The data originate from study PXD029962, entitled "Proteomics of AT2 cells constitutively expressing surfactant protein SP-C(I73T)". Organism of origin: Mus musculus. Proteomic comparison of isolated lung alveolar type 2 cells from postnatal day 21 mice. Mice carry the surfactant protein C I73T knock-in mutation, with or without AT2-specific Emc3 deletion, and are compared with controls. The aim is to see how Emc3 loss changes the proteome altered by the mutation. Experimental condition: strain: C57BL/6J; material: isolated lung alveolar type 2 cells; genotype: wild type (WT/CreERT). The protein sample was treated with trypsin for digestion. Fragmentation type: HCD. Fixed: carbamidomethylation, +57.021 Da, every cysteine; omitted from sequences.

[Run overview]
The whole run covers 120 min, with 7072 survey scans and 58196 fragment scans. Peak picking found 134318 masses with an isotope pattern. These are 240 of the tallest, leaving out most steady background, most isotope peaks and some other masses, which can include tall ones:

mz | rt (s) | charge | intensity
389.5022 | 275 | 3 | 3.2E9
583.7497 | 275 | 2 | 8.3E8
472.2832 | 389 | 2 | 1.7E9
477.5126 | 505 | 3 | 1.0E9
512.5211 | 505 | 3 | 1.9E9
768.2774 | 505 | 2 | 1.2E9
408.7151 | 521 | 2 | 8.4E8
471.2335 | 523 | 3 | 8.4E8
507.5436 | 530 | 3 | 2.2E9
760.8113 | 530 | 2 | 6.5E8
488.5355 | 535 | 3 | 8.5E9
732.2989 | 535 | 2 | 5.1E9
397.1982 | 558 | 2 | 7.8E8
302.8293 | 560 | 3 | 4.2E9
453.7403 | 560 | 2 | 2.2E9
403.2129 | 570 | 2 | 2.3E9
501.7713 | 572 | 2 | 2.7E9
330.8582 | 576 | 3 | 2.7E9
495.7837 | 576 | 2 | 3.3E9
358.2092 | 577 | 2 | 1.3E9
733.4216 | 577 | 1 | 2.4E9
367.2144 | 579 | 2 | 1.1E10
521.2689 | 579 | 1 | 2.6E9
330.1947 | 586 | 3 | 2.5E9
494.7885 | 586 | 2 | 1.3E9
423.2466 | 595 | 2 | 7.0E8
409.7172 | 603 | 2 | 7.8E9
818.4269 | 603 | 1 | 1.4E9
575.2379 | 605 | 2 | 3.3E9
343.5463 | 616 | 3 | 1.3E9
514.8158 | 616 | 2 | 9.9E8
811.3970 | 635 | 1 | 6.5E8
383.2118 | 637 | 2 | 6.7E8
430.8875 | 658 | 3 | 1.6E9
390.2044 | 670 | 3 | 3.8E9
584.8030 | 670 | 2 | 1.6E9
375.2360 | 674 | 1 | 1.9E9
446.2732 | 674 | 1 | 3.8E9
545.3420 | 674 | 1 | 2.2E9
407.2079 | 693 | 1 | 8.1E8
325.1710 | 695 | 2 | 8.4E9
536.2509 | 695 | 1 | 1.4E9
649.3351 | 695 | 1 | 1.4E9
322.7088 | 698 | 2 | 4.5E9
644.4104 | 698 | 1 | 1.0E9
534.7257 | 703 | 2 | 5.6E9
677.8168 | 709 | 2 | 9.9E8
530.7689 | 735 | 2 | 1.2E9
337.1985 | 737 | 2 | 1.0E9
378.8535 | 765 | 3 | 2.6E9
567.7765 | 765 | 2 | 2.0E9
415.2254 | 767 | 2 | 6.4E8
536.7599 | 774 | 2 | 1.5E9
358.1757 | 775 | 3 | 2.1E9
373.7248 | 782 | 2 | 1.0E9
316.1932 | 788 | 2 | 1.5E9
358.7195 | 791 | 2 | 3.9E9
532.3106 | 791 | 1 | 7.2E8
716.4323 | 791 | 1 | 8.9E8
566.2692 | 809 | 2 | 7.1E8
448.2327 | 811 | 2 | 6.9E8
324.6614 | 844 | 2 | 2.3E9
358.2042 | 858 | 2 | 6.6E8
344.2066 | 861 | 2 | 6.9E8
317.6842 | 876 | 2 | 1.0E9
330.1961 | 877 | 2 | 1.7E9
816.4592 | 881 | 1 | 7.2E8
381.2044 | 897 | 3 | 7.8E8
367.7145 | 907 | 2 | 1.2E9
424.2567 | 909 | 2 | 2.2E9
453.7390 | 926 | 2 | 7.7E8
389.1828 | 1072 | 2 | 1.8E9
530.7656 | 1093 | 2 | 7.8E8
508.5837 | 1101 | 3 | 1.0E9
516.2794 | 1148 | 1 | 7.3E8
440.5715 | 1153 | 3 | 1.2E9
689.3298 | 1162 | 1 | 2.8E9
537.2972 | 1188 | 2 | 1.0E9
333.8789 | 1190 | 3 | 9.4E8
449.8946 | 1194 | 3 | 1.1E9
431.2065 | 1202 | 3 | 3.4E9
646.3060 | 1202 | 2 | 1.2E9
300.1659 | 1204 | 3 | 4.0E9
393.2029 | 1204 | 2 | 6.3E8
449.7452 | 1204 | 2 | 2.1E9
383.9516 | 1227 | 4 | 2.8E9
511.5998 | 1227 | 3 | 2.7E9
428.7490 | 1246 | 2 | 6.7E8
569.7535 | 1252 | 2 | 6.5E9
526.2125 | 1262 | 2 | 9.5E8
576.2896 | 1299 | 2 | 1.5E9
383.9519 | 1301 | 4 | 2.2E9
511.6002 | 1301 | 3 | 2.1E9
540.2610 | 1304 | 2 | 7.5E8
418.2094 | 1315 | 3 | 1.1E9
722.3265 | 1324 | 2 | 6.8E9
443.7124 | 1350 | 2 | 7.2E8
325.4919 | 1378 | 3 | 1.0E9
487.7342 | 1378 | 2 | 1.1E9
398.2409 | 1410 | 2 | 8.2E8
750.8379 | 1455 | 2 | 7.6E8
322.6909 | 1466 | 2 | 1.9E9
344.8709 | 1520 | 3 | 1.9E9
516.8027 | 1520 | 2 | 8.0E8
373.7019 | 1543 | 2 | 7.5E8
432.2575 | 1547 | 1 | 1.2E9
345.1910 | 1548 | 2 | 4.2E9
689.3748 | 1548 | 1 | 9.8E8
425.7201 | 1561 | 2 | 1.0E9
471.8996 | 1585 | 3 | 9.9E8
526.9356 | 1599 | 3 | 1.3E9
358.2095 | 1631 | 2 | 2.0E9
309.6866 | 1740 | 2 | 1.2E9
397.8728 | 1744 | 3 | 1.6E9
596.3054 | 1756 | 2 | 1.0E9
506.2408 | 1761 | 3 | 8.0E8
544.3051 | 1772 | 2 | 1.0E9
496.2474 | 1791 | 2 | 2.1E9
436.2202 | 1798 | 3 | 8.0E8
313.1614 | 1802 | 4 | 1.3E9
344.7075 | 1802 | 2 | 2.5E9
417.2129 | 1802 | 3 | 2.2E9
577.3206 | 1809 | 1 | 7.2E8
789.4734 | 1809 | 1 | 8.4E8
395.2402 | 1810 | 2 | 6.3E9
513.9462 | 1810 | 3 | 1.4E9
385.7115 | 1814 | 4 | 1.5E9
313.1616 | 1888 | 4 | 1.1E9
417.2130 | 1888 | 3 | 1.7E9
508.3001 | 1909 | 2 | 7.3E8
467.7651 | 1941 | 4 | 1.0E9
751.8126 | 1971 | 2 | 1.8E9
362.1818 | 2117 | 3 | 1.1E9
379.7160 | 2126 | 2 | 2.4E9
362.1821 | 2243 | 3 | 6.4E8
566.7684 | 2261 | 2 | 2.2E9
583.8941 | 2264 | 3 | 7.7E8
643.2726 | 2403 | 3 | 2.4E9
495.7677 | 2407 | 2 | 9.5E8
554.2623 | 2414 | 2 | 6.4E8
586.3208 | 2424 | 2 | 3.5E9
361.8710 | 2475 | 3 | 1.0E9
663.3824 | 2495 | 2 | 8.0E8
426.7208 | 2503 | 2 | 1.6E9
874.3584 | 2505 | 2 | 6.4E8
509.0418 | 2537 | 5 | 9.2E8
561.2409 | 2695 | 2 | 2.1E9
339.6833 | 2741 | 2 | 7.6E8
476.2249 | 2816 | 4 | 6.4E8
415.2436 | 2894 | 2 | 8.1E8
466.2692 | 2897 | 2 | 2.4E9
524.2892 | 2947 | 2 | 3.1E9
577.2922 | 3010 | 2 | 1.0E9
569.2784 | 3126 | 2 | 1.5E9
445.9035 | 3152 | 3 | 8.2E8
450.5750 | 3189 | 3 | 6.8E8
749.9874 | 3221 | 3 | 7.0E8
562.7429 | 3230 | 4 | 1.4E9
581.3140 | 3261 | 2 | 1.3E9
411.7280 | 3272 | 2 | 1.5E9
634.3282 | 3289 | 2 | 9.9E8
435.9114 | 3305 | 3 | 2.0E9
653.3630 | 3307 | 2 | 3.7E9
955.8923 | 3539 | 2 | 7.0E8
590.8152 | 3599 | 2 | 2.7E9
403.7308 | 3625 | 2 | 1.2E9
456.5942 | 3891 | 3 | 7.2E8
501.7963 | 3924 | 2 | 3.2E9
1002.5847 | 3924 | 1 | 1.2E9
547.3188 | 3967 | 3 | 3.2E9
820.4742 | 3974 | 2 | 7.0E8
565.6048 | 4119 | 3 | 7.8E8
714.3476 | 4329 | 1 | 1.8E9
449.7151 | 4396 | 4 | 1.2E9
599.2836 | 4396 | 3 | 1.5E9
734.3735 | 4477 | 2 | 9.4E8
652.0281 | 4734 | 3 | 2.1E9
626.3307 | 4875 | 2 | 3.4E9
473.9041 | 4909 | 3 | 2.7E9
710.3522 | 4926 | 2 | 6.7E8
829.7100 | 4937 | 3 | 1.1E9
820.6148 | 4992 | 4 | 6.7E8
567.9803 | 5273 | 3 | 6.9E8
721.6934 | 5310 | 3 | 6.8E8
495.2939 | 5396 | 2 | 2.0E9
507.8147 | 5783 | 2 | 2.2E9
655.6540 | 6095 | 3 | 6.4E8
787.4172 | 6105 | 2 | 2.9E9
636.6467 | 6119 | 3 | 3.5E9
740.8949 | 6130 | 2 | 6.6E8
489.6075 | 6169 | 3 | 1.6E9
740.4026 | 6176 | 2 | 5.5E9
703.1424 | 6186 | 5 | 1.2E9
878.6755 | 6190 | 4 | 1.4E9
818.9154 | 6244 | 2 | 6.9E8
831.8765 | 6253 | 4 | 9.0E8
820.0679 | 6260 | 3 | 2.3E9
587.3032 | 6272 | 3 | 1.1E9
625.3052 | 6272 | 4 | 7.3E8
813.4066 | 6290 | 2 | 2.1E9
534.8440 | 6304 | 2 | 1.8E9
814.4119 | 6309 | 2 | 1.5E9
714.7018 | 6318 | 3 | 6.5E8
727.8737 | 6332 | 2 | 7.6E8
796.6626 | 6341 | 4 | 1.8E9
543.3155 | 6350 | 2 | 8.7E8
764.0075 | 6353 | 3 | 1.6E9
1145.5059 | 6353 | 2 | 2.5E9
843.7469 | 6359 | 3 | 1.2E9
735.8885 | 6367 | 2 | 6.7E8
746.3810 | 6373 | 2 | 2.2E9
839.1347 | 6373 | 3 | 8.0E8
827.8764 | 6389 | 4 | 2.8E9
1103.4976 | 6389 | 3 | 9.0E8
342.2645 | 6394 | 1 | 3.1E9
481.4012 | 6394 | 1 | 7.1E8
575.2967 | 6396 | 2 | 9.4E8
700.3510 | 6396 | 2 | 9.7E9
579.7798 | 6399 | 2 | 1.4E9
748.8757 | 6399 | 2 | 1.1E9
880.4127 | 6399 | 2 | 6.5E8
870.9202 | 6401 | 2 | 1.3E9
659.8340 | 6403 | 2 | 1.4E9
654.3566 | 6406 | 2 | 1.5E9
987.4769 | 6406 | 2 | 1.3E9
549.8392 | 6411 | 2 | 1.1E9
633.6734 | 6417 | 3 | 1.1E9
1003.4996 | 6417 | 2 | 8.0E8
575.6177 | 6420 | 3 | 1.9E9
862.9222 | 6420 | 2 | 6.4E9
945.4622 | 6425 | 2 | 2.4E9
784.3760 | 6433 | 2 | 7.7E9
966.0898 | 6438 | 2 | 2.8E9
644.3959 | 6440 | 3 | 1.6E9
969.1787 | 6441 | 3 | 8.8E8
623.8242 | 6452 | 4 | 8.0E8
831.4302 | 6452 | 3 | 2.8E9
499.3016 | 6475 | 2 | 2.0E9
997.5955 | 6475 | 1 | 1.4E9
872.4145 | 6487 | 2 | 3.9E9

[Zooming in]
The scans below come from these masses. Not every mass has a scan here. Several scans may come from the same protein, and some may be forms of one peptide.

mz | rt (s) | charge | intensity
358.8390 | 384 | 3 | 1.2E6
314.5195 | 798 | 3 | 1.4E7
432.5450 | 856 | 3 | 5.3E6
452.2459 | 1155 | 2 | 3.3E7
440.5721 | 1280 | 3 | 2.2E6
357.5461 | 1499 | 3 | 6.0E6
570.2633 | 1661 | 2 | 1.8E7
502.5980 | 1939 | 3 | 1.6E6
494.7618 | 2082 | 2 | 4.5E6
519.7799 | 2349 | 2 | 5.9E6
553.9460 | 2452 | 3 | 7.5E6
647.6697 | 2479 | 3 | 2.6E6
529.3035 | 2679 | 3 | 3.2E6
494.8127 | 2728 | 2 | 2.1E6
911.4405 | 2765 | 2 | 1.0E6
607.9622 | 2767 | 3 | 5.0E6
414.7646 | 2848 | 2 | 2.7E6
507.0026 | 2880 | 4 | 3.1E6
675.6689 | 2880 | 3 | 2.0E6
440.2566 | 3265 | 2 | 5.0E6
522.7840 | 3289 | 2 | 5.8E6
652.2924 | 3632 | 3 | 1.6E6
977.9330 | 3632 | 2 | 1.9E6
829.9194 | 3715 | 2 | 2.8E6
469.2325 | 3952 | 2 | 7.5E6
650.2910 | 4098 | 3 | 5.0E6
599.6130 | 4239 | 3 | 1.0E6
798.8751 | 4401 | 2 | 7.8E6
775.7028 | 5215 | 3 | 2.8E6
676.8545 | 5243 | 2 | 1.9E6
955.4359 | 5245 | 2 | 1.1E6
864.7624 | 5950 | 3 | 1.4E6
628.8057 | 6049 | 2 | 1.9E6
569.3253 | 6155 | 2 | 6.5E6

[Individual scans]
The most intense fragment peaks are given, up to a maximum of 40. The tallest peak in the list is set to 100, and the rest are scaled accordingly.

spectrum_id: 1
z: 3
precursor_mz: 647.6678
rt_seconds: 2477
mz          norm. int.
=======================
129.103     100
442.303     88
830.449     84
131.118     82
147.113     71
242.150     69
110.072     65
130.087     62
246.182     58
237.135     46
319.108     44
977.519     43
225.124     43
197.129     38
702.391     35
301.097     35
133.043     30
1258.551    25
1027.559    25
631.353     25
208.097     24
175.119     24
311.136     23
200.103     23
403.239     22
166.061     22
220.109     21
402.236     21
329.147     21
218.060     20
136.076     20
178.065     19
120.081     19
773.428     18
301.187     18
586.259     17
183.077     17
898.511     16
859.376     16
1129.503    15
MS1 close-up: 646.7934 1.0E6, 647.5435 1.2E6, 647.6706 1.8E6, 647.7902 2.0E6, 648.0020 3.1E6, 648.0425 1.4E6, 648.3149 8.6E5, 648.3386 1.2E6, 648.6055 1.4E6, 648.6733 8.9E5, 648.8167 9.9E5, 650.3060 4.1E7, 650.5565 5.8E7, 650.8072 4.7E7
Hits:
  LQEAQACIEANRDPVVK, probability 0.90
Source protein: Outer dynein arm-docking complex subunit 2 (Odad2, B2RY50)
Fragment assignments: 129.103 y(1)-H2O | 130.087 y(1)-NH3 | 133.043 Imm-C(cam) | 147.113 y(1) | 225.124 b(2)-NH3 | 242.150 b(2) | 246.182 y(2) | 311.136 int(QEA-H2O) | 329.147 int(QEA) | 442.303 y(4) | 898.511 y(8) | 1027.559 y(9)

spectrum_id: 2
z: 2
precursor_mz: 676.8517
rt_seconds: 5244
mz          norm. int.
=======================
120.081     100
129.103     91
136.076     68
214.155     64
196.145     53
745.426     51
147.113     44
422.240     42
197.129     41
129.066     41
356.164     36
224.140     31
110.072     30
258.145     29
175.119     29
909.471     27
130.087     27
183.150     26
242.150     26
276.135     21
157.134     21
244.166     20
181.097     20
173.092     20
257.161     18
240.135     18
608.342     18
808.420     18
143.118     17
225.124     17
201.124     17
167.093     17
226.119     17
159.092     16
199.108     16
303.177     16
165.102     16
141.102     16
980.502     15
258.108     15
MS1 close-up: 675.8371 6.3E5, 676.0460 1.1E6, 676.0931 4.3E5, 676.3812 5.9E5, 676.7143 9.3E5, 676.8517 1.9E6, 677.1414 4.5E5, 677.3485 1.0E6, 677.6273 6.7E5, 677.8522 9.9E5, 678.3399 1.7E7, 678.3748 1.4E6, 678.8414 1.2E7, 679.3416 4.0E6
Hits:
  QLMATAESVFQK, probability 0.99
Source protein: E3 ubiquitin-protein ligase RNF213 (Rnf213, E9Q555)
Fragment assignments: 120.081 Imm-F | 129.103 y(1)-H2O | 130.087 y(1)-NH3 | 147.113 y(1) | 173.092 int(AT) | 214.155 a(2) | 224.140 b(2)-H2O | 225.124 b(2)-NH3 | 242.150 b(2) | 257.161 y(2)-H2O | 258.145 y(2)-NH3 | 276.135 int(FQ) | 356.164 b(3)-NH3 | 422.240 y(3) | 608.342 y(5) | 808.420 y(7) | 909.471 y(8) | 980.502 y(9)

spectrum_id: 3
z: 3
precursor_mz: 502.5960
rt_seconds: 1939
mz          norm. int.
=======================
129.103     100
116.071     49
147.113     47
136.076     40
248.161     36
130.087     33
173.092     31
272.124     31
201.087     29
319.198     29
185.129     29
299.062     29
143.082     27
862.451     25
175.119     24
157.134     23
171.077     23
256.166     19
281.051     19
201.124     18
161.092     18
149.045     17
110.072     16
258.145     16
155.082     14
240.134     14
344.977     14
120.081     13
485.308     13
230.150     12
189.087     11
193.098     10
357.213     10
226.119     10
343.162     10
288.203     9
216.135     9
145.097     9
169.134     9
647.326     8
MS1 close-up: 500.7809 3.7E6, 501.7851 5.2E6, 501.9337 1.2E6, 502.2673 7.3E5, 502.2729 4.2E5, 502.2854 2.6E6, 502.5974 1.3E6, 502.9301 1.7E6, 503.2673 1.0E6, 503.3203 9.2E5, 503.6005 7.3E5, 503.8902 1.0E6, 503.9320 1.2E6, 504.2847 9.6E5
Hits:
  STAEAAISKEELEK, probability 0.90
Source protein: Dynein axonemal intermediate chain 4 (Dnai4, E9PYY5)
Fragment assignments: 129.103 y(1)-H2O | 130.087 y(1)-NH3 | 147.113 y(1) | 161.092 a(2) | 171.077 b(2)-H2O | 189.087 b(2) | 256.166 int(AAI) | 258.145 y(2)-H2O | 272.124 int(AEA) | 343.162 int(AEAA) | 647.326 y(5) | 862.451 y(7)

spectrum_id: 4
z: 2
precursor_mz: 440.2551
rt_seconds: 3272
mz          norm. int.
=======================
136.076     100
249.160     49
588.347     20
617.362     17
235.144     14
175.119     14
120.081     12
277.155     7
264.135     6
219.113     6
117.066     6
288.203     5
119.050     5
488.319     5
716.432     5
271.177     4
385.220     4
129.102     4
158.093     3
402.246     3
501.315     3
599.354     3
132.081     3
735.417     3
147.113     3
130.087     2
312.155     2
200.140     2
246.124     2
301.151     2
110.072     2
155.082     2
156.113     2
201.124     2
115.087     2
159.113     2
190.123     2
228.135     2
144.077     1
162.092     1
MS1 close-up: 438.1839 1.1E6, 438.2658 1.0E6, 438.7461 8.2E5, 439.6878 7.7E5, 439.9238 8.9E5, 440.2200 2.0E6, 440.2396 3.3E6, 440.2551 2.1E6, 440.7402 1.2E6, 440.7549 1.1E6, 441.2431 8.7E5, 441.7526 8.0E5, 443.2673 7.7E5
Hits:
  YVESLLR, probability 0.90
Source protein: E3 ubiquitin-protein ligase RNF213 (Rnf213, E9Q555)
Fragment assignments: 136.076 Imm-Y | 158.093 y(1)-NH3 | 175.119 y(1) | 201.124 int(SL) | 235.144 a(2) | 271.177 y(2)-NH3 | 288.203 y(2) | 488.319 y(4) | 599.354 y(5)-H2O | 617.362 y(5) | 716.432 y(6)

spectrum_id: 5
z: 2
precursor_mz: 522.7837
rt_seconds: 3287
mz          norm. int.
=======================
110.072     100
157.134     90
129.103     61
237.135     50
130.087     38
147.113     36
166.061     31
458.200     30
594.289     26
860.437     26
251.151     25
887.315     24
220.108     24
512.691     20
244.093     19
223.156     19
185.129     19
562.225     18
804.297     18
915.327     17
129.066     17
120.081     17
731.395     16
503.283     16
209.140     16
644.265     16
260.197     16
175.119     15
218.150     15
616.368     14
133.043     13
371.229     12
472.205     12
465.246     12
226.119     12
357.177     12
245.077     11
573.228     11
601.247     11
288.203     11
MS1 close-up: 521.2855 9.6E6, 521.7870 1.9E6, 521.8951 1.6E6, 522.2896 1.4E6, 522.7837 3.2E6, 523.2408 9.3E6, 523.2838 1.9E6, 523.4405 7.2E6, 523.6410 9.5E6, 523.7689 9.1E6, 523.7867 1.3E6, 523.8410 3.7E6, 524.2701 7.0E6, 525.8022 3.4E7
Hits:
  ALEDINELK, probability 0.99
Source protein: E3 ubiquitin-protein ligase RNF213 (Rnf213, E9Q555)
Fragment assignments: 129.103 y(1)-H2O | 130.087 y(1)-NH3 | 147.113 y(1) | 157.134 a(2) | 185.129 b(2) | 260.197 y(2) | 357.177 int(INE) | 371.229 y(3)-H2O | 472.205 int(EDIN) | 503.283 y(4) | 616.368 y(5) | 731.395 y(6) | 860.437 y(7)

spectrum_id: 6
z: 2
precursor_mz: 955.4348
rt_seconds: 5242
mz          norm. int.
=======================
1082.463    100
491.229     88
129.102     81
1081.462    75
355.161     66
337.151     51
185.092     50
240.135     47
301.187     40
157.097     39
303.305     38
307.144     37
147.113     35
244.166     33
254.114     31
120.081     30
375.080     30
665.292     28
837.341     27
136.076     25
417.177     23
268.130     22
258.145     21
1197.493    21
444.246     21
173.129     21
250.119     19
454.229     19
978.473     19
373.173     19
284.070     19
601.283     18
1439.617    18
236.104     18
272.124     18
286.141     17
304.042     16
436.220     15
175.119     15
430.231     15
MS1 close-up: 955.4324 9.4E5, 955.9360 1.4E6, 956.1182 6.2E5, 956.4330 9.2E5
Hits:
  SPSTVELDPFGDSSPSCK, probability 0.99
Source protein: Epsin-3 (Epn3, Q91W69)
Fragment assignments: 120.081 Imm-F | 129.102 y(1)-H2O | 147.113 y(1) | 157.097 a(2) | 185.092 b(2) | 254.114 b(3)-H2O | 268.130 int(PST-H2O) | 272.124 b(3) | 286.141 int(PST) | 307.144 y(2) | 355.161 b(4)-H2O | 373.173 b(4) | 417.177 int(DPFG) | 454.229 b(5)-H2O | 491.229 y(4) | 601.283 b(6) | 665.292 y(6) | 837.341 y(8) | 1081.462 y(10) | 1082.463 y(10) iso1

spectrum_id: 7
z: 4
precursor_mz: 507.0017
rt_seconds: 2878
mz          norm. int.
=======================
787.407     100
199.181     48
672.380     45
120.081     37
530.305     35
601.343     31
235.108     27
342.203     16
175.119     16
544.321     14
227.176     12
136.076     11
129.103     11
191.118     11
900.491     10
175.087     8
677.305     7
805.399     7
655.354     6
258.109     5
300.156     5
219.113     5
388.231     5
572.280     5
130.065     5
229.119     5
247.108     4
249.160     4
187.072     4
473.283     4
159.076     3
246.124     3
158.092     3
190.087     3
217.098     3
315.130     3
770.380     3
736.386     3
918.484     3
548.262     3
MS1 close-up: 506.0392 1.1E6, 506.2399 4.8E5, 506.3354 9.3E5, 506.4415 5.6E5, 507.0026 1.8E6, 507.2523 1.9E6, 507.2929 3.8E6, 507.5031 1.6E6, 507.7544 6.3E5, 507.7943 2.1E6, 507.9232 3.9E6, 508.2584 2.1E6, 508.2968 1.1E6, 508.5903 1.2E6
Hits:
  DFQYIDRDGKDQGVNVR, probability 0.90
Source protein: Epsin-3 (Epn3, Q91W69)
Fragment assignments: 120.081 Imm-F | 136.076 Imm-Y | 158.092 y(1)-NH3 | 175.119 y(1) | 229.119 int(ID) | 235.108 a(2) | 388.231 y(3) | 544.321 y(5) | 655.354 y(6)-NH3 | 672.380 y(6) | 677.305 b(11)^2 | 736.386 y(13)^2 | 770.380 y(7)-NH3 | 787.407 y(7)
Probably mixed in: LLDAAGANLR (2+), giving 227.176 b(2) | 342.203 b(3) | 473.283 y(4) | 530.305 y(5) | 601.343 y(6) | 900.491 y(9)

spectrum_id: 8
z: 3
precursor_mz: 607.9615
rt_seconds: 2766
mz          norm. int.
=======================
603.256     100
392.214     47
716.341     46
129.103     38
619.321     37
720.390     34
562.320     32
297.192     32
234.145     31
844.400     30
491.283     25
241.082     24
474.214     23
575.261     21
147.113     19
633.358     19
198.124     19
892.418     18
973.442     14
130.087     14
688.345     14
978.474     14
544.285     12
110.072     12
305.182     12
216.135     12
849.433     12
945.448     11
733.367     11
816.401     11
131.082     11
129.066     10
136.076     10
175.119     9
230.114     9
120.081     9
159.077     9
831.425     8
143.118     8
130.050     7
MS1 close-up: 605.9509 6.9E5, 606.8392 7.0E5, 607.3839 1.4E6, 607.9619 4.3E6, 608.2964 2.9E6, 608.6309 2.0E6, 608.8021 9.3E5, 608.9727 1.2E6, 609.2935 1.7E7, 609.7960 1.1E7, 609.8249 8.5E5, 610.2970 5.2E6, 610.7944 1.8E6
Hits:
  GRMEELQEESAAVSASK, probability 0.99
Source protein: Coiled-coil domain containing 170 (Ccdc170, D3YXL0)
Fragment assignments: 129.103 y(1)-H2O | 130.087 y(1)-NH3 | 131.082 int(SA-CO) | 147.113 y(1) | 159.077 int(SA) | 216.135 y(2)-H2O | 230.114 int(SAA) | 234.145 y(2) | 305.182 y(3) | 392.214 y(4) | 474.214 b(4) | 491.283 y(5) | 562.320 y(6) | 575.261 a(5) | 603.256 b(5) | 633.358 y(7) | 688.345 a(6) | 716.341 b(6) | 720.390 y(8) | 816.401 a(7) | 831.425 y(9)-H2O | 844.400 b(7) | 849.433 y(9) | 945.448 a(8) | 973.442 b(8) | 978.474 y(10)

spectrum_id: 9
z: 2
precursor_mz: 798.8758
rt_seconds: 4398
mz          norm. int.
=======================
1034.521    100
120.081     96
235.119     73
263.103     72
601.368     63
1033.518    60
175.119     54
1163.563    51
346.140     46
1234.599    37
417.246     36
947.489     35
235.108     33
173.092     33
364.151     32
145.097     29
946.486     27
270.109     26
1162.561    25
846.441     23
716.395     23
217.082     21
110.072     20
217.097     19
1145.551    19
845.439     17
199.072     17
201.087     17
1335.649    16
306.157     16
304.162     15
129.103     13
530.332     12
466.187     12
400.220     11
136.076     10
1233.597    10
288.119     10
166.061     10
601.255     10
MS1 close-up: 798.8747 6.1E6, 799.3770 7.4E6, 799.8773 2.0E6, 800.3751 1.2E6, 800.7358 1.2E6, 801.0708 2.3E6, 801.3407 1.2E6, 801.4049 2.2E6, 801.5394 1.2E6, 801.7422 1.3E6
Hits:
  FDTAESTEDAILER, probability 0.99
Source protein: Coiled-coil domain containing 170 (Ccdc170, D3YXL0)
Fragment assignments: 120.081 Imm-F | 145.097 int(TA-CO) | 173.092 int(TA) | 175.119 y(1) | 199.072 int(DT-H2O) | 201.087 int(AE) | 217.082 int(DT) | 235.108 a(2) | 263.103 b(2) | 270.109 int(DTA-H2O) | 288.119 int(DTA) | 304.162 y(2) | 346.140 b(3)-H2O | 364.151 b(3) | 400.220 y(3)-NH3 | 417.246 y(3) | 530.332 y(4) | 601.368 y(5) | 716.395 y(6) | 845.439 y(7) | 946.486 y(8) | 1033.518 y(9) | 1162.561 y(10) | 1233.597 y(11)

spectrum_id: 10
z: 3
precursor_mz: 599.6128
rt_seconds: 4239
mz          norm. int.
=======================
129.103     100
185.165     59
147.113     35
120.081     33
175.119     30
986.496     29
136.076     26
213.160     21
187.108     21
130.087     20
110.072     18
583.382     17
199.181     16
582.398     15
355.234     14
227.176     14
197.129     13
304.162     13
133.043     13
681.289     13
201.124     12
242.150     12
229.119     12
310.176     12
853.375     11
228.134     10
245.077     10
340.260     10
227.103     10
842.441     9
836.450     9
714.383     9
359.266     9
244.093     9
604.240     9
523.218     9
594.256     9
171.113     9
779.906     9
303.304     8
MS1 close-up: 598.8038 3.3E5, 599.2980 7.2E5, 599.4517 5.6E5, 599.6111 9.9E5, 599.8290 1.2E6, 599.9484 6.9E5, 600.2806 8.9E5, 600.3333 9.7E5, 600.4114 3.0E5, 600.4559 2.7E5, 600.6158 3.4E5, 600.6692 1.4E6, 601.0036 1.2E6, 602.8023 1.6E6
Hits:
  CTVQDLVQATSACESK, probability 0.90
Source protein: E3 ubiquitin-protein ligase RNF213 (Rnf213, E9Q555)
Fragment assignments: 129.103 y(1)-H2O | 130.087 y(1)-NH3 | 133.043 a(1) | 147.113 y(1) | 523.218 y(4) | 594.256 y(5) | 604.240 b(5) | 681.289 y(6) | 853.375 y(8)

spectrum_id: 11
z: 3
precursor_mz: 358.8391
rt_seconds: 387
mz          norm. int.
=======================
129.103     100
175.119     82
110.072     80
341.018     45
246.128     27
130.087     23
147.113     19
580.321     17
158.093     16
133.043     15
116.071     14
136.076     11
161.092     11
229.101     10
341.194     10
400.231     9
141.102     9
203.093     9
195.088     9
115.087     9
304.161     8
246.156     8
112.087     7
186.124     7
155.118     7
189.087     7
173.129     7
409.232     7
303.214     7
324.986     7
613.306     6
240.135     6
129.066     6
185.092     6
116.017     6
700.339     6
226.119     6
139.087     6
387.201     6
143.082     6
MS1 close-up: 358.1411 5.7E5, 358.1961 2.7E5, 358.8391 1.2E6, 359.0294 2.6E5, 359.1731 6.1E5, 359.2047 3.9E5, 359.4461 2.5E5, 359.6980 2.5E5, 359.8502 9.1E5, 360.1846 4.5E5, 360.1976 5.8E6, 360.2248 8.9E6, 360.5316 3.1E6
Hits:
  CLTSGSQGHK, probability 0.90
Source protein: E3 ubiquitin-protein ligase RNF213 (Rnf213, E9Q555)
Fragment assignments: 110.072 Imm-H | 129.103 y(1)-H2O | 130.087 y(1)-NH3 | 133.043 a(1) | 147.113 y(1) | 246.128 a(2) | 341.194 y(3) | 613.306 y(6) | 700.339 y(7)

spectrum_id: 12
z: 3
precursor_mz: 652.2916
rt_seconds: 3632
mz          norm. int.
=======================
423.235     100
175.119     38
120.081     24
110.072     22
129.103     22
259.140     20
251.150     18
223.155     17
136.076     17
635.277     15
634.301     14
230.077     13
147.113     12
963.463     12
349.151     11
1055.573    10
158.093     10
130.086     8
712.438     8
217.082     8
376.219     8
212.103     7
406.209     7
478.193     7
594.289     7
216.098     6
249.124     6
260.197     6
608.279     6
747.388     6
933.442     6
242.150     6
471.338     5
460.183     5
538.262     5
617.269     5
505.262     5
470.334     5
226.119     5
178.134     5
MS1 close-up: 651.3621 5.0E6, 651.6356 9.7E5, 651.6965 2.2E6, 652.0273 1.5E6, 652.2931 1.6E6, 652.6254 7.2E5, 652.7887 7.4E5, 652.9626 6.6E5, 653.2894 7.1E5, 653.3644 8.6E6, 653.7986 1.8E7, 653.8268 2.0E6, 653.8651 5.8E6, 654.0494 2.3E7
Hits:
  ATDDCTNTISELEETQK, probability 0.90
Source protein: Coiled-coil domain-containing protein 40 (Ccdc40, Q8BI79)
Fragment assignments: 129.103 y(1)-H2O | 130.086 y(1)-NH3 | 147.113 y(1) | 376.219 y(3) | 505.262 y(4) | 634.301 y(5) | 747.388 y(6) | 963.463 y(8)

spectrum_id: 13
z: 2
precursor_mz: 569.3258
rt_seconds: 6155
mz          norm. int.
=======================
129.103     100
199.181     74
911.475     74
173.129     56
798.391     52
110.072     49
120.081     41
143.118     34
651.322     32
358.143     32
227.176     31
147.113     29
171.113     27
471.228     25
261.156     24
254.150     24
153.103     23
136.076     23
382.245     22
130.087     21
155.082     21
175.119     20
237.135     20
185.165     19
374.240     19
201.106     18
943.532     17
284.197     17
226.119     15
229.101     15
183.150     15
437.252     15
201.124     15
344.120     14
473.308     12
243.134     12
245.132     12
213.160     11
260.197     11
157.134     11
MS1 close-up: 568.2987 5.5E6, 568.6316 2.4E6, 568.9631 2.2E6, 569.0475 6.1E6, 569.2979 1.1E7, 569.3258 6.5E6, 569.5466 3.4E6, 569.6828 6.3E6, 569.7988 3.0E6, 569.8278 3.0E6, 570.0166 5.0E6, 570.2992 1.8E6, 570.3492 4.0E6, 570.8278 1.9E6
Hits:
  IILFSNQFR, probability 0.99
Source protein: Calcium-binding protein 39-like (Cab39l, Q9DB16)
Fragment assignments: 120.081 Imm-F | 175.119 y(1) | 199.181 a(2) | 227.176 b(2) | 651.322 y(5) | 798.391 y(6) | 911.475 y(7)
Probably mixed in: VAIVKPGVPMEIVLNK (3+), giving 147.113 y(1) | 171.113 b(2) | 261.156 y(2) | 284.197 b(3) | 374.240 y(3) | 473.308 y(4) | 943.532 y(8)

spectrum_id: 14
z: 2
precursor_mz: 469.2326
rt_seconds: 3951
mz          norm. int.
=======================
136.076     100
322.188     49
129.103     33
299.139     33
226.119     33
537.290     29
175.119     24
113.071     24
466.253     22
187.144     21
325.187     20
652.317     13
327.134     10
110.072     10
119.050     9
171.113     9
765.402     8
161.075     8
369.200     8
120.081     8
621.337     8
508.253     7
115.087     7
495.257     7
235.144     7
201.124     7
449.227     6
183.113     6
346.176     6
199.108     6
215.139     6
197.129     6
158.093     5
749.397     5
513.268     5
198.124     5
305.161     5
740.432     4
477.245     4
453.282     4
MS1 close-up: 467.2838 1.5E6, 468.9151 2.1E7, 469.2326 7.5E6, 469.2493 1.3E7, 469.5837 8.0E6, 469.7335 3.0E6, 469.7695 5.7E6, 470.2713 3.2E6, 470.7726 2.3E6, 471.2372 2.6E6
Hits:
  GMQLADFR, probability 0.99
Source protein: Coiled-coil domain containing 170 (Ccdc170, D3YXL0)
Fragment assignments: 120.081 Imm-F | 158.093 y(1)-NH3 | 161.075 a(2) | 175.119 y(1) | 305.161 y(2)-NH3 | 322.188 y(2) | 508.253 y(4) | 621.337 y(5) | 749.397 y(6)
Probably mixed in: YYVTIIDAPGHR (3+), giving 327.134 b(2) | 369.200 y(3) | 466.253 y(4) | 537.290 y(5) | 652.317 y(6) | 765.402 y(7)

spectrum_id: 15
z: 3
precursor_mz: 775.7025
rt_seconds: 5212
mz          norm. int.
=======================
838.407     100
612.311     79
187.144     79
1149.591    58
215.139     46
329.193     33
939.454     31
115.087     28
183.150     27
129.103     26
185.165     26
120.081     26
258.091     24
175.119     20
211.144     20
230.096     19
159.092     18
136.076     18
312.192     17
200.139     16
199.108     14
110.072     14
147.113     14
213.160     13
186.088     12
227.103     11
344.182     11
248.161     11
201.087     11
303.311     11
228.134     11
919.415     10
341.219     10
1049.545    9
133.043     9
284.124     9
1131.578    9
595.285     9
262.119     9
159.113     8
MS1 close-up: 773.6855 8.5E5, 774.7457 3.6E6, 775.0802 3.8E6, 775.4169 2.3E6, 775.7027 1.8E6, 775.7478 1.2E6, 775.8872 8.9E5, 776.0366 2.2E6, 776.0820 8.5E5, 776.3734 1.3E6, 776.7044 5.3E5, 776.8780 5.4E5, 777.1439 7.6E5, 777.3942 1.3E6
Hits:
  TLEAEFNNPCPLTPEPGEGPR, probability 0.90
Source protein: Shootin-1 (Shtn1, Q8K2Q9)
Fragment assignments: 120.081 Imm-F | 133.043 Imm-C(cam) | 175.119 y(1) | 183.150 int(PL-CO) | 187.144 a(2) | 199.108 int(TP) | 201.087 int(EA) | 211.144 int(PL) | 215.139 b(2) | 227.103 int(PE) | 230.096 int(PC-CO) | 258.091 int(PC) | 262.119 int(FN) | 284.124 int(EPG) | 312.192 int(PLT) | 329.193 y(3) | 344.182 b(3) | 595.285 y(6)-NH3 | 612.311 y(6) | 838.407 y(8) | 919.415 b(8) | 939.454 y(9) | 1131.578 y(11)-H2O | 1149.591 y(11)

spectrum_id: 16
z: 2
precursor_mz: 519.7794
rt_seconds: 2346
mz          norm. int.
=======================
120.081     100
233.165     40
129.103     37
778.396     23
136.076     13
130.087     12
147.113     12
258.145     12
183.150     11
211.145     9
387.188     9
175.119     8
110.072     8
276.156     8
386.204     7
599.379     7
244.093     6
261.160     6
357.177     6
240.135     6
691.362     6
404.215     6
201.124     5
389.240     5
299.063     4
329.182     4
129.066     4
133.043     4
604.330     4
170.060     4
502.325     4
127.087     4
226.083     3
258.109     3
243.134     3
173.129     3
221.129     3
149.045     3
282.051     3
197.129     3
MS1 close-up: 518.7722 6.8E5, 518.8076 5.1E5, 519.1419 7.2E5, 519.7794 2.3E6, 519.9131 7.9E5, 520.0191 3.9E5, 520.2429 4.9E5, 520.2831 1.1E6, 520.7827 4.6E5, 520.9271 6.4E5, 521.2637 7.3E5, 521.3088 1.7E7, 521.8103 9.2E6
Hits:
  FLSSSLQEK, probability 0.99
Source protein: Coiled-coil domain-containing protein 40 (Ccdc40, Q8BI79)
Fragment assignments: 120.081 Imm-F | 129.103 y(1)-H2O | 130.087 y(1)-NH3 | 147.113 y(1) | 173.129 int(LS-CO) | 201.124 int(LS) | 233.165 a(2) | 258.109 int(QE) | 258.145 y(2)-H2O | 261.160 b(2) | 276.156 y(2) | 329.182 int(SLQ) | 386.204 y(3)-H2O | 387.188 y(3)-NH3 | 404.215 y(3) | 604.330 y(5) | 691.362 y(6) | 778.396 y(7)

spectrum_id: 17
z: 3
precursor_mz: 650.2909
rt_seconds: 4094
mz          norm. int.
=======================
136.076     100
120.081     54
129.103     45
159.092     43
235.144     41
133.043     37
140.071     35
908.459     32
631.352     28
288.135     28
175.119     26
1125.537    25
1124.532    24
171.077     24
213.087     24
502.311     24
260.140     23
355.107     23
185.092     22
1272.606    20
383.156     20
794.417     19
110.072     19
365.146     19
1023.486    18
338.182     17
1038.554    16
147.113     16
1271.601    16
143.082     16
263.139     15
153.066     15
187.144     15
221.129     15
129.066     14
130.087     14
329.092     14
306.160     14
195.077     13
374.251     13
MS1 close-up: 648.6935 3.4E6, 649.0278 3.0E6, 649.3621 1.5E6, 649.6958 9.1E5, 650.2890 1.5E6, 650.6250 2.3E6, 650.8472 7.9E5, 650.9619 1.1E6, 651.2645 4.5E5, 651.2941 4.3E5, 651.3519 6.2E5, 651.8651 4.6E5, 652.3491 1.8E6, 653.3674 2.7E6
Hits:
  ETCTWFTDNYEQARK, probability 0.99
Source protein: GDP-L-fucose synthase (Gfus, P23591)
Fragment assignments: 120.081 Imm-F | 129.103 y(1)-H2O | 130.087 y(1)-NH3 | 133.043 Imm-C(cam) | 136.076 Imm-Y | 147.113 y(1) | 159.092 Imm-W | 213.087 b(2)-H2O | 260.140 int(TW-CO) | 288.135 int(TW) | 374.251 y(3) | 502.311 y(4) | 631.352 y(5) | 794.417 y(6) | 908.459 y(7) | 1023.486 y(8) | 1124.532 y(9) | 1125.537 y(9) iso1 | 1271.601 y(10) | 1272.606 y(10) iso1

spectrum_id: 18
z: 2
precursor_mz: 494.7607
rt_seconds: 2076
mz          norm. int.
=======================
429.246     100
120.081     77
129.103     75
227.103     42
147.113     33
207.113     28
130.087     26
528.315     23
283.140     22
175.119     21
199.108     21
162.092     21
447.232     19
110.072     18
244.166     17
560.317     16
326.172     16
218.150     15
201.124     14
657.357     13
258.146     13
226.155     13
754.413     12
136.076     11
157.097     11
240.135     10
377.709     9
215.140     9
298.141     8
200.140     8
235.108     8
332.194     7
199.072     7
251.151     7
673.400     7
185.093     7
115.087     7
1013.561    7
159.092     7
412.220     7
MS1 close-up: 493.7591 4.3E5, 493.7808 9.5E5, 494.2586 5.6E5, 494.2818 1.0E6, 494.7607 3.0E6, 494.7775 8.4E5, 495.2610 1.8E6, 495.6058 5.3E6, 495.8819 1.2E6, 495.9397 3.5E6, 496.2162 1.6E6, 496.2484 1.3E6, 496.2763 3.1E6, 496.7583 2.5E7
Hits:
  FSPEVPGQK, probability 0.99
Source protein: Microtubule-associated protein 1B (Map1b, P14873)
Fragment assignments: 120.081 Imm-F | 129.103 y(1)-H2O | 130.087 y(1)-NH3 | 147.113 y(1) | 157.097 int(SP-CO) | 185.093 int(SP) | 199.108 int(PE-CO) | 207.113 a(2) | 227.103 int(PE) | 235.108 b(2) | 258.146 y(2)-NH3 | 283.140 int(PGQ) | 326.172 int(PEV) | 332.194 y(3) | 377.709 y(7)^2 | 412.220 y(4)-NH3 | 429.246 y(4) | 528.315 y(5) | 657.357 y(6) | 754.413 y(7)

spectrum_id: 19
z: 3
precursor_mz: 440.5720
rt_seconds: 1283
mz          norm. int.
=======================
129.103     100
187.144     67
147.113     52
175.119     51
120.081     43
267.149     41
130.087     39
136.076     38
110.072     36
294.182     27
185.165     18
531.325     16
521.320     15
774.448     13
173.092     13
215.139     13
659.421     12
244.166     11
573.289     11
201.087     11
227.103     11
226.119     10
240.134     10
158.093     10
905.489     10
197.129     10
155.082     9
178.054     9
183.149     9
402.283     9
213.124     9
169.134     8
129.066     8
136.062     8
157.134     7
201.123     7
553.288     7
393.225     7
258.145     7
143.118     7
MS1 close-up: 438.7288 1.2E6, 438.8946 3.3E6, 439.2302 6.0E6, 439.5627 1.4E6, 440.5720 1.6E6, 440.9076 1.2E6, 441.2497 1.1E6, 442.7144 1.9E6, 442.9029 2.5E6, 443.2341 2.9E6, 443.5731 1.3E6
Hits:
  TLAEMDKEVKR, probability 0.99
Source protein: Coiled-coil domain-containing protein 40 (Ccdc40, Q8BI79)
Fragment assignments: 158.093 y(1)-NH3 | 175.119 y(1) | 187.144 a(2) | 197.129 b(2)-H2O | 215.139 b(2) | 402.283 y(3) | 531.325 y(4) | 553.288 y(9)^2 | 659.421 y(5) | 774.448 y(6) | 905.489 y(7)

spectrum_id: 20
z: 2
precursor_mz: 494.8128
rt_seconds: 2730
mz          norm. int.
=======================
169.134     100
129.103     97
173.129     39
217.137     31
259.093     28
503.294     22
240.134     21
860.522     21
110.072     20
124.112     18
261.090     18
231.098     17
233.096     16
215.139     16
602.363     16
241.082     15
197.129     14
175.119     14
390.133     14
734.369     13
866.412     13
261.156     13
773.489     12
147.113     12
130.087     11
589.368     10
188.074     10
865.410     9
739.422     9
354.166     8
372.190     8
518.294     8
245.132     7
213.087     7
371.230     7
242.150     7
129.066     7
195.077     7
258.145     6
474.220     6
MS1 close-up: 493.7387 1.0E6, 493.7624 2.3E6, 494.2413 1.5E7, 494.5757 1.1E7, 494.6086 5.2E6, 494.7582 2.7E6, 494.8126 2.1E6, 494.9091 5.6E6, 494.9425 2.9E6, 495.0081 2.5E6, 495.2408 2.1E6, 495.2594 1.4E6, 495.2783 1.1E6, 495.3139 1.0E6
Hits:
  KSALLTSLR, probability 0.90
Source protein: Coiled-coil domain containing 170 (Ccdc170, D3YXL0)
Fragment assignments: 175.119 y(1) | 589.368 y(5) | 773.489 y(7) | 860.522 y(8)

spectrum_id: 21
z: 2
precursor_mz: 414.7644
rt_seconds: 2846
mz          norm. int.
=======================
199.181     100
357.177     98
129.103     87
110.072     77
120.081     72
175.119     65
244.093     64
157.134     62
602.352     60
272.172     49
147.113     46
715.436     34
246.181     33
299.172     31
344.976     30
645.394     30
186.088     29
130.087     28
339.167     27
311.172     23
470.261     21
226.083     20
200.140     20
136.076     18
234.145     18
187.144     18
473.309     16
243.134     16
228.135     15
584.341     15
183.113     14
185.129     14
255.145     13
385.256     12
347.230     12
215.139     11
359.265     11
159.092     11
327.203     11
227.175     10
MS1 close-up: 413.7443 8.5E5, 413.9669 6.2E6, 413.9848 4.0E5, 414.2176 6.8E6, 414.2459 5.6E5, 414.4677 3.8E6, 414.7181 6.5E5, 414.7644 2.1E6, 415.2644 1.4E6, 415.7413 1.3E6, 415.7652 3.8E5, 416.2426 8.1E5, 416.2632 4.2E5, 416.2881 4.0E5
Hits:
  IIENLVK, probability 0.99
Source protein: Outer dynein arm-docking complex subunit 2 (Odad2, B2RY50)
Fragment assignments: 129.103 y(1)-H2O | 130.087 y(1)-NH3 | 147.113 y(1) | 199.181 a(2) | 227.175 b(2) | 246.181 y(2) | 327.203 int(NLV) | 339.167 int(IEN-H2O) | 357.177 int(IEN) | 359.265 y(3) | 470.261 b(4) | 473.309 y(4) | 584.341 y(5)-H2O | 602.352 y(5) | 715.436 y(6)

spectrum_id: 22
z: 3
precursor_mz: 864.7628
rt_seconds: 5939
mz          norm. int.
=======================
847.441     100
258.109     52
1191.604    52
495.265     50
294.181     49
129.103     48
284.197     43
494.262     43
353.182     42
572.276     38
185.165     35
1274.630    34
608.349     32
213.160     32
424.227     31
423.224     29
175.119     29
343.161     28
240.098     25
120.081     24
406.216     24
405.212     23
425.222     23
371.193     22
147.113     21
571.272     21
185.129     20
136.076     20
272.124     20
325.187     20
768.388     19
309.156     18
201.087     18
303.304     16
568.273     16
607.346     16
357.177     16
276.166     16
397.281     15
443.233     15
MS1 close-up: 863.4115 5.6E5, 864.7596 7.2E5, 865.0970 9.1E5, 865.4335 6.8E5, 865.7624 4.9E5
Hits:
  LVALLDCGQNSTEPTQPSLYETR, probability 0.90
Source protein: Outer dynein arm-docking complex subunit 2 (Odad2, B2RY50)
Fragment assignments: 136.076 Imm-Y | 175.119 y(1) | 185.165 a(2) | 213.160 b(2) | 276.166 y(2) | 284.197 b(3) | 397.281 b(4) | 405.212 y(3) | 568.273 y(4) | 768.388 y(6) | 1191.604 y(10)

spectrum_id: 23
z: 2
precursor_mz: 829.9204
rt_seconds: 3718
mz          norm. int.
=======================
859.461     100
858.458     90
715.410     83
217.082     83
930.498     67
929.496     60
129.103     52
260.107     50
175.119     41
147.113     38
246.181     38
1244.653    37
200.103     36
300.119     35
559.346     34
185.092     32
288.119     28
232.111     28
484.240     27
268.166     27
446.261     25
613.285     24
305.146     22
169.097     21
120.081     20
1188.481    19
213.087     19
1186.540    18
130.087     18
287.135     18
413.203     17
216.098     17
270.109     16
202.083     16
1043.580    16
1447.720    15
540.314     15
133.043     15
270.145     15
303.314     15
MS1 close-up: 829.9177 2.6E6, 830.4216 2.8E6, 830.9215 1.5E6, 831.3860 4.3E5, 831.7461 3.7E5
Hits:
  TDAQSNLAPSDLAEVK, probability 0.99
Source protein: E3 ubiquitin-protein ligase RNF213 (Rnf213, E9Q555)
Fragment assignments: 129.103 y(1)-H2O | 130.087 y(1)-NH3 | 147.113 y(1) | 217.082 b(2) | 246.181 y(2) | 270.109 b(3)-H2O | 287.135 int(AQS) | 288.119 b(3) | 300.119 int(PSD) | 413.203 int(PSDL) | 446.261 y(4) | 484.240 int(PSDLA) | 559.346 y(5) | 613.285 int(PSDLAE) | 858.458 y(8) | 929.496 y(9) | 930.498 y(9) iso1

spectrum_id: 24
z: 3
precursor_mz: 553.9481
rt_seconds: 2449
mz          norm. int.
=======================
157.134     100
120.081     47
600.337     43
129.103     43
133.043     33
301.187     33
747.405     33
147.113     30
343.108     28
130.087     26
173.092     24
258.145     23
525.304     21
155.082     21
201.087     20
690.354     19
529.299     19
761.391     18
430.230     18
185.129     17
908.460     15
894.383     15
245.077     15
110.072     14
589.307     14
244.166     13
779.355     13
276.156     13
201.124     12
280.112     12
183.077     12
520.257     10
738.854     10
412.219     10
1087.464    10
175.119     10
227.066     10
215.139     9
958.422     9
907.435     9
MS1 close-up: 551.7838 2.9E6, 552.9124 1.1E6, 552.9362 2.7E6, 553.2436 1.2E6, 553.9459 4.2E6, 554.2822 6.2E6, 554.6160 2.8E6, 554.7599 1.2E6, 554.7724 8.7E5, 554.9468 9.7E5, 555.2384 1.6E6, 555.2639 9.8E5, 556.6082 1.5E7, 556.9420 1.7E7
Hits:
  AIEDLNQSRDELEK, probability 0.60
Source protein: Coiled-coil domain containing 170 (Ccdc170, D3YXL0), if the peptide is right
Fragment assignments: 129.103 y(1)-H2O | 130.087 y(1)-NH3 | 147.113 y(1) | 157.134 a(2) | 185.129 b(2) | 258.145 y(2)-H2O | 276.156 y(2)
Probably mixed in: EACFAVEGPK (2+), giving 201.087 b(2) | 244.166 y(2) | 301.187 y(3) | 430.230 y(4) | 529.299 y(5) | 600.337 y(6) | 747.405 y(7) | 907.435 y(8)

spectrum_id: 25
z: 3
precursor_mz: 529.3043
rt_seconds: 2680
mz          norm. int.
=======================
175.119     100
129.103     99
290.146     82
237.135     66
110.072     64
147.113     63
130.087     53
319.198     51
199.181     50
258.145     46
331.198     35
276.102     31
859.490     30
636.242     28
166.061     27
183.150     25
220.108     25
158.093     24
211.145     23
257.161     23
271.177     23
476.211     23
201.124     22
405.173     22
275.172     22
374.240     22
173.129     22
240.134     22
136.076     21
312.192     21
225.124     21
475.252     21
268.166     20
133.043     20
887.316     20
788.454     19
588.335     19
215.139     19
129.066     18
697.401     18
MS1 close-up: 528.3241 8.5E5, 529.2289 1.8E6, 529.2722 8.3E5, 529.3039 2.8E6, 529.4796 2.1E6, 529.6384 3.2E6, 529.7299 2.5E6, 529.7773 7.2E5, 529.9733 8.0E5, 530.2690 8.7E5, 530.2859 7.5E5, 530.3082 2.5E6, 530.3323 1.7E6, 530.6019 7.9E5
Hits:
  LLNRAETEATLVQK, probability 0.90
Source protein: Coiled-coil domain-containing protein 40 (Ccdc40, Q8BI79)
Fragment assignments: 129.103 y(1)-H2O | 130.087 y(1)-NH3 | 147.113 y(1) | 199.181 a(2) | 257.161 y(2)-H2O | 258.145 y(2)-NH3 | 275.172 y(2) | 374.240 y(3) | 697.401 b(6) | 788.454 y(7)

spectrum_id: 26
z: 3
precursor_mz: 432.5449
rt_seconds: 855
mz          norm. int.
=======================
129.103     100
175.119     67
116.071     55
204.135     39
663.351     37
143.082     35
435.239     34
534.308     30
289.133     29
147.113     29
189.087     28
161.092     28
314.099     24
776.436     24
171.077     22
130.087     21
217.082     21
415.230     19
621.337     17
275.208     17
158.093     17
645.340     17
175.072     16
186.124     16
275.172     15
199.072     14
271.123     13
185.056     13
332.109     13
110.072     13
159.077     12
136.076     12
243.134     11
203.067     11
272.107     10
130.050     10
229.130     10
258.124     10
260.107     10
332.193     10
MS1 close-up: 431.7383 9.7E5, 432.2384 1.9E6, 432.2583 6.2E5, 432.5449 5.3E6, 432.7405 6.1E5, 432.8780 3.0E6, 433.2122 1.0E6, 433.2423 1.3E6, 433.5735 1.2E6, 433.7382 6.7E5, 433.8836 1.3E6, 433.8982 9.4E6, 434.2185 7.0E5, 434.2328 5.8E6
Hits:
  STDSEIEVCKK, probability 0.99
Source protein: Coiled-coil domain-containing protein 40 (Ccdc40, Q8BI79)
Fragment assignments: 129.103 y(1)-H2O | 130.087 y(1)-NH3 | 147.113 y(1) | 161.092 a(2) | 171.077 b(2)-H2O | 189.087 b(2) | 275.208 y(2) | 314.099 int(DSE-H2O) | 332.109 int(DSE) | 435.239 y(3) | 534.308 y(4) | 645.340 y(5)-H2O | 663.351 y(5) | 776.436 y(6)

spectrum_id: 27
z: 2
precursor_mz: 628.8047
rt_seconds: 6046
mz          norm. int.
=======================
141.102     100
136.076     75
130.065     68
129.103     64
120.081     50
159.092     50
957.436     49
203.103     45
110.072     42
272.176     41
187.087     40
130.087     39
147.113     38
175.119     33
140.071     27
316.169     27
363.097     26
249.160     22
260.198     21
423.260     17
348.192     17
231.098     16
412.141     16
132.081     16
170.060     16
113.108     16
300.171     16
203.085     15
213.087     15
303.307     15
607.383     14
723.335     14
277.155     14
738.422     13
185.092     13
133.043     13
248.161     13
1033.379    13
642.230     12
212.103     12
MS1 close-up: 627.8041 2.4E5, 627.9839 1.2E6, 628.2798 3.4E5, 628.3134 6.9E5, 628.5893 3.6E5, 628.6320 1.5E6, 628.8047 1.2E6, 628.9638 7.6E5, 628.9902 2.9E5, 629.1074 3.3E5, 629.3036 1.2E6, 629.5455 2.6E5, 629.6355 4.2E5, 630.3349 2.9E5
Hits:
  LWSFSCDLTK, probability 0.90
Source protein: Dynein axonemal intermediate chain 4 (Dnai4, E9PYY5)
Fragment assignments: 120.081 Imm-F | 129.103 y(1)-H2O | 130.087 y(1)-NH3 | 133.043 Imm-C(cam) | 147.113 y(1) | 159.092 Imm-W | 248.161 y(2) | 272.176 a(2) | 300.171 b(2) | 363.097 int(SCD) | 723.335 y(6) | 957.436 y(8)
Probably mixed in: TECNHYNNIMALYLK (3+), giving 231.098 b(2) | 260.198 y(2) | 423.260 y(3) | 607.383 y(5) | 642.230 b(5) | 738.422 y(6) | 1033.379 b(8)

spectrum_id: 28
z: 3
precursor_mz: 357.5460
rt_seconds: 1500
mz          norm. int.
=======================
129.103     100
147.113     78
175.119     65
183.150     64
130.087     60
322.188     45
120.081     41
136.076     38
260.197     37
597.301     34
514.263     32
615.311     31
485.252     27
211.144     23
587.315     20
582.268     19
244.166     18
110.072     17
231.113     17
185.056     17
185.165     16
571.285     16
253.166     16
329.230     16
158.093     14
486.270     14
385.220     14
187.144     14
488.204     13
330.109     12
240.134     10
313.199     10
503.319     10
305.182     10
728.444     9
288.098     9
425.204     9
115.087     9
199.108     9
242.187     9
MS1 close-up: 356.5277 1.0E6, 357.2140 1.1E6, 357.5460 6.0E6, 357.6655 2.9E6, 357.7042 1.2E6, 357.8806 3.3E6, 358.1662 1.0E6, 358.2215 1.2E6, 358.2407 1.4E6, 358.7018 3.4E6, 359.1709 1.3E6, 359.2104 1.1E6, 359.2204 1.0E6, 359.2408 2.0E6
Hits:
  LRDETVPLK, probability 0.99
Source protein: E3 ubiquitin-protein ligase RNF213 (Rnf213, E9Q555)
Fragment assignments: 129.103 y(1)-H2O | 130.087 y(1)-NH3 | 147.113 y(1) | 242.187 y(2)-H2O | 253.166 b(2)-NH3 | 260.197 y(2) | 385.220 b(3) | 486.270 a(4) | 514.263 b(4) | 587.315 a(5) | 597.301 b(5)-H2O | 615.311 b(5)

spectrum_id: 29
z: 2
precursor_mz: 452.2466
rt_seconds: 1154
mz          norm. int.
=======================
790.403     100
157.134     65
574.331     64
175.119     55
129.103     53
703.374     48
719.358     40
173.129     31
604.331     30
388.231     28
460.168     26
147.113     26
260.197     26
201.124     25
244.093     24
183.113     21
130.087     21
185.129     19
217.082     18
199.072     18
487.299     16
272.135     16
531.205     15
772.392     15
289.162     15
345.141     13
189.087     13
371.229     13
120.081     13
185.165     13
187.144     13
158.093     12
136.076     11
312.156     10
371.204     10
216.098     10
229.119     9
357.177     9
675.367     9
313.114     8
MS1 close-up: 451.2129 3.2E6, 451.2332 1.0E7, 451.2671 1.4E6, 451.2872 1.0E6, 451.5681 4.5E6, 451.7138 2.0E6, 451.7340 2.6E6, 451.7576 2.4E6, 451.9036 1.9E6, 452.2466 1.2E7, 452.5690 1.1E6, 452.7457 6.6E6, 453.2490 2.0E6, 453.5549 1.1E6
Hits:
  LADTNELK, probability 0.95
Source protein: Coiled-coil domain containing 170 (Ccdc170, D3YXL0)
Fragment assignments: 129.103 y(1)-H2O | 130.087 y(1)-NH3 | 147.113 y(1) | 157.134 a(2) | 185.129 b(2) | 260.197 y(2) | 345.141 int(TNE) | 357.177 int(NEL) | 371.229 y(3)-H2O | 460.168 int(DTNE) | 604.331 y(5) | 719.358 y(6) | 772.392 y(7)-H2O
Probably mixed in: LSESVVNR (2+), giving 175.119 y(1) | 201.124 b(2) | 289.162 y(2) | 388.231 y(3) | 487.299 y(4) | 574.331 y(5) | 703.374 y(6) | 790.403 y(7)

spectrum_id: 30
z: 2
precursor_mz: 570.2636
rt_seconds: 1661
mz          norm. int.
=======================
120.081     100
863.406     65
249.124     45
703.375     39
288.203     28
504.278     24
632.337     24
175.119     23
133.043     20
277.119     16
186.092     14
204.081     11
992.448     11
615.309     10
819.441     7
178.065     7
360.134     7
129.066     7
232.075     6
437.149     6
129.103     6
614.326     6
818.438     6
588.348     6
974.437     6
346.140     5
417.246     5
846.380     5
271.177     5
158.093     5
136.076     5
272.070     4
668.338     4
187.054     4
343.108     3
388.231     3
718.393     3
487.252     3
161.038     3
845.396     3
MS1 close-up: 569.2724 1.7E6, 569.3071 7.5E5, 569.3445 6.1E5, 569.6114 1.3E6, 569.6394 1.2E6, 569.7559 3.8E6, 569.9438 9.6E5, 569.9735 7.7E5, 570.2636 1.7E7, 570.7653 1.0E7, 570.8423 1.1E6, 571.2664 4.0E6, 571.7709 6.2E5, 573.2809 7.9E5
Hits:
  FECAQSELR, probability 0.99
Source protein: Coiled-coil domain containing 170 (Ccdc170, D3YXL0)
Fragment assignments: 120.081 Imm-F | 133.043 Imm-C(cam) | 158.093 y(1)-NH3 | 175.119 y(1) | 204.081 int(CA-CO) | 232.075 int(CA) | 249.124 a(2) | 271.177 y(2)-NH3 | 277.119 b(2) | 288.203 y(2) | 360.134 int(CAQ) | 417.246 y(3) | 437.149 b(3) | 487.252 y(4)-NH3 | 504.278 y(4) | 614.326 y(5)-H2O | 615.309 y(5)-NH3 | 632.337 y(5) | 703.375 y(6) | 845.396 y(7)-H2O | 846.380 y(7)-NH3 | 863.406 y(7) | 974.437 y(8)-H2O | 992.448 y(8)

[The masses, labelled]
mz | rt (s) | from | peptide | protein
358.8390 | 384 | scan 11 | CLTSGSQGHK | Rnf213
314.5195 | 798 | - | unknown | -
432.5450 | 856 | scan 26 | STDSEIEVCKK | Ccdc40
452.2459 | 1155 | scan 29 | LADTNELK | Ccdc170
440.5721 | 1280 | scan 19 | TLAEMDKEVKR | Ccdc40
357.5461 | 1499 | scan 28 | LRDETVPLK | Rnf213
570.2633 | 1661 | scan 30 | FECAQSELR | Ccdc170
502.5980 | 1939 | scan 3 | STAEAAISKEELEK | Dnai4
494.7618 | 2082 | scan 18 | FSPEVPGQK | Map1b
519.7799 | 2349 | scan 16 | FLSSSLQEK | Ccdc40
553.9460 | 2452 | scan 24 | AIEDLNQSRDELEK (uncertain) | Ccdc170, if the peptide is right
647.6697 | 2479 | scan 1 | LQEAQACIEANRDPVVK | Odad2
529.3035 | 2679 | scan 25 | LLNRAETEATLVQK | Ccdc40
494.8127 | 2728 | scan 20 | KSALLTSLR | Ccdc170
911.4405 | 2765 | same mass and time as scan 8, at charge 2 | GRMEELQEESAAVSASK | Ccdc170
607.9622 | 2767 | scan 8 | GRMEELQEESAAVSASK | Ccdc170
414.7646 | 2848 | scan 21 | IIENLVK | Odad2
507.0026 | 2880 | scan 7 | DFQYIDRDGKDQGVNVR | Epn3
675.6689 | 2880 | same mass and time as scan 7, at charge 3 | DFQYIDRDGKDQGVNVR | Epn3
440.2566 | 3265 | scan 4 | YVESLLR | Rnf213
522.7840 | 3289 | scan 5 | ALEDINELK | Rnf213
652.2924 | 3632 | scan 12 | ATDDCTNTISELEETQK | Ccdc40
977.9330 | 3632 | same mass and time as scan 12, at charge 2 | ATDDCTNTISELEETQK | Ccdc40
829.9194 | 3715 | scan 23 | TDAQSNLAPSDLAEVK | Rnf213
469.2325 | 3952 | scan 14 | GMQLADFR | Ccdc170
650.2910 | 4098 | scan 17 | ETCTWFTDNYEQARK | Gfus
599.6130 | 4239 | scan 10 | CTVQDLVQATSACESK | Rnf213
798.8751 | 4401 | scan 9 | FDTAESTEDAILER | Ccdc170
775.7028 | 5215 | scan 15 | TLEAEFNNPCPLTPEPGEGPR | Shtn1
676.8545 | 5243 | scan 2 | QLMATAESVFQK | Rnf213
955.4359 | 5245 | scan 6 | SPSTVELDPFGDSSPSCK | Epn3
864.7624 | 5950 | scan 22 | LVALLDCGQNSTEPTQPSLYETR | Odad2
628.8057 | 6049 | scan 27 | LWSFSCDLTK | Dnai4
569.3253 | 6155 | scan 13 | IILFSNQFR | Cab39l

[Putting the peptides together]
- Scans 1, 21 and 22: 3 peptides of Outer dynein arm-docking complex subunit 2 (Odad2, B2RY50). These scans cover residues 119-135, 574-596 and 667-673 of its 1037 residues.
- Scans 2, 4, 5, 10, 11, 23 and 28: 7 peptides of E3 ubiquitin-protein ligase RNF213 (Rnf213, E9Q555). These scans cover residues 176-191, 1057-1068, 1133-1139, 1397-1405, 1698-1713, 1843-1852 and 1975-1983 of its 5148 residues.
- Scans 3 and 27: 2 peptides of Dynein axonemal intermediate chain 4 (Dnai4, E9PYY5). These scans cover residues 181-194 and 434-443 of its 807 residues.
- Scans 6 and 7: 2 peptides of Epsin-3 (Epn3, Q91W69). These scans cover residues 108-124 and 445-462 of its 636 residues.
- Scans 8, 9, 14, 20, 29 and 30: 6 peptides of Coiled-coil domain containing 170 (Ccdc170, D3YXL0). These scans cover residues 59-67, 97-122, 341-354, 566-573 and 650-657 of its 722 residues. Scan 24 may belong here too.
- Scans 12, 16, 19, 25 and 26: 5 peptides of Coiled-coil domain-containing protein 40 (Ccdc40, Q8BI79). These scans cover residues 579-589, 604-617, 744-754 and 1058-1083 of its 1192 residues.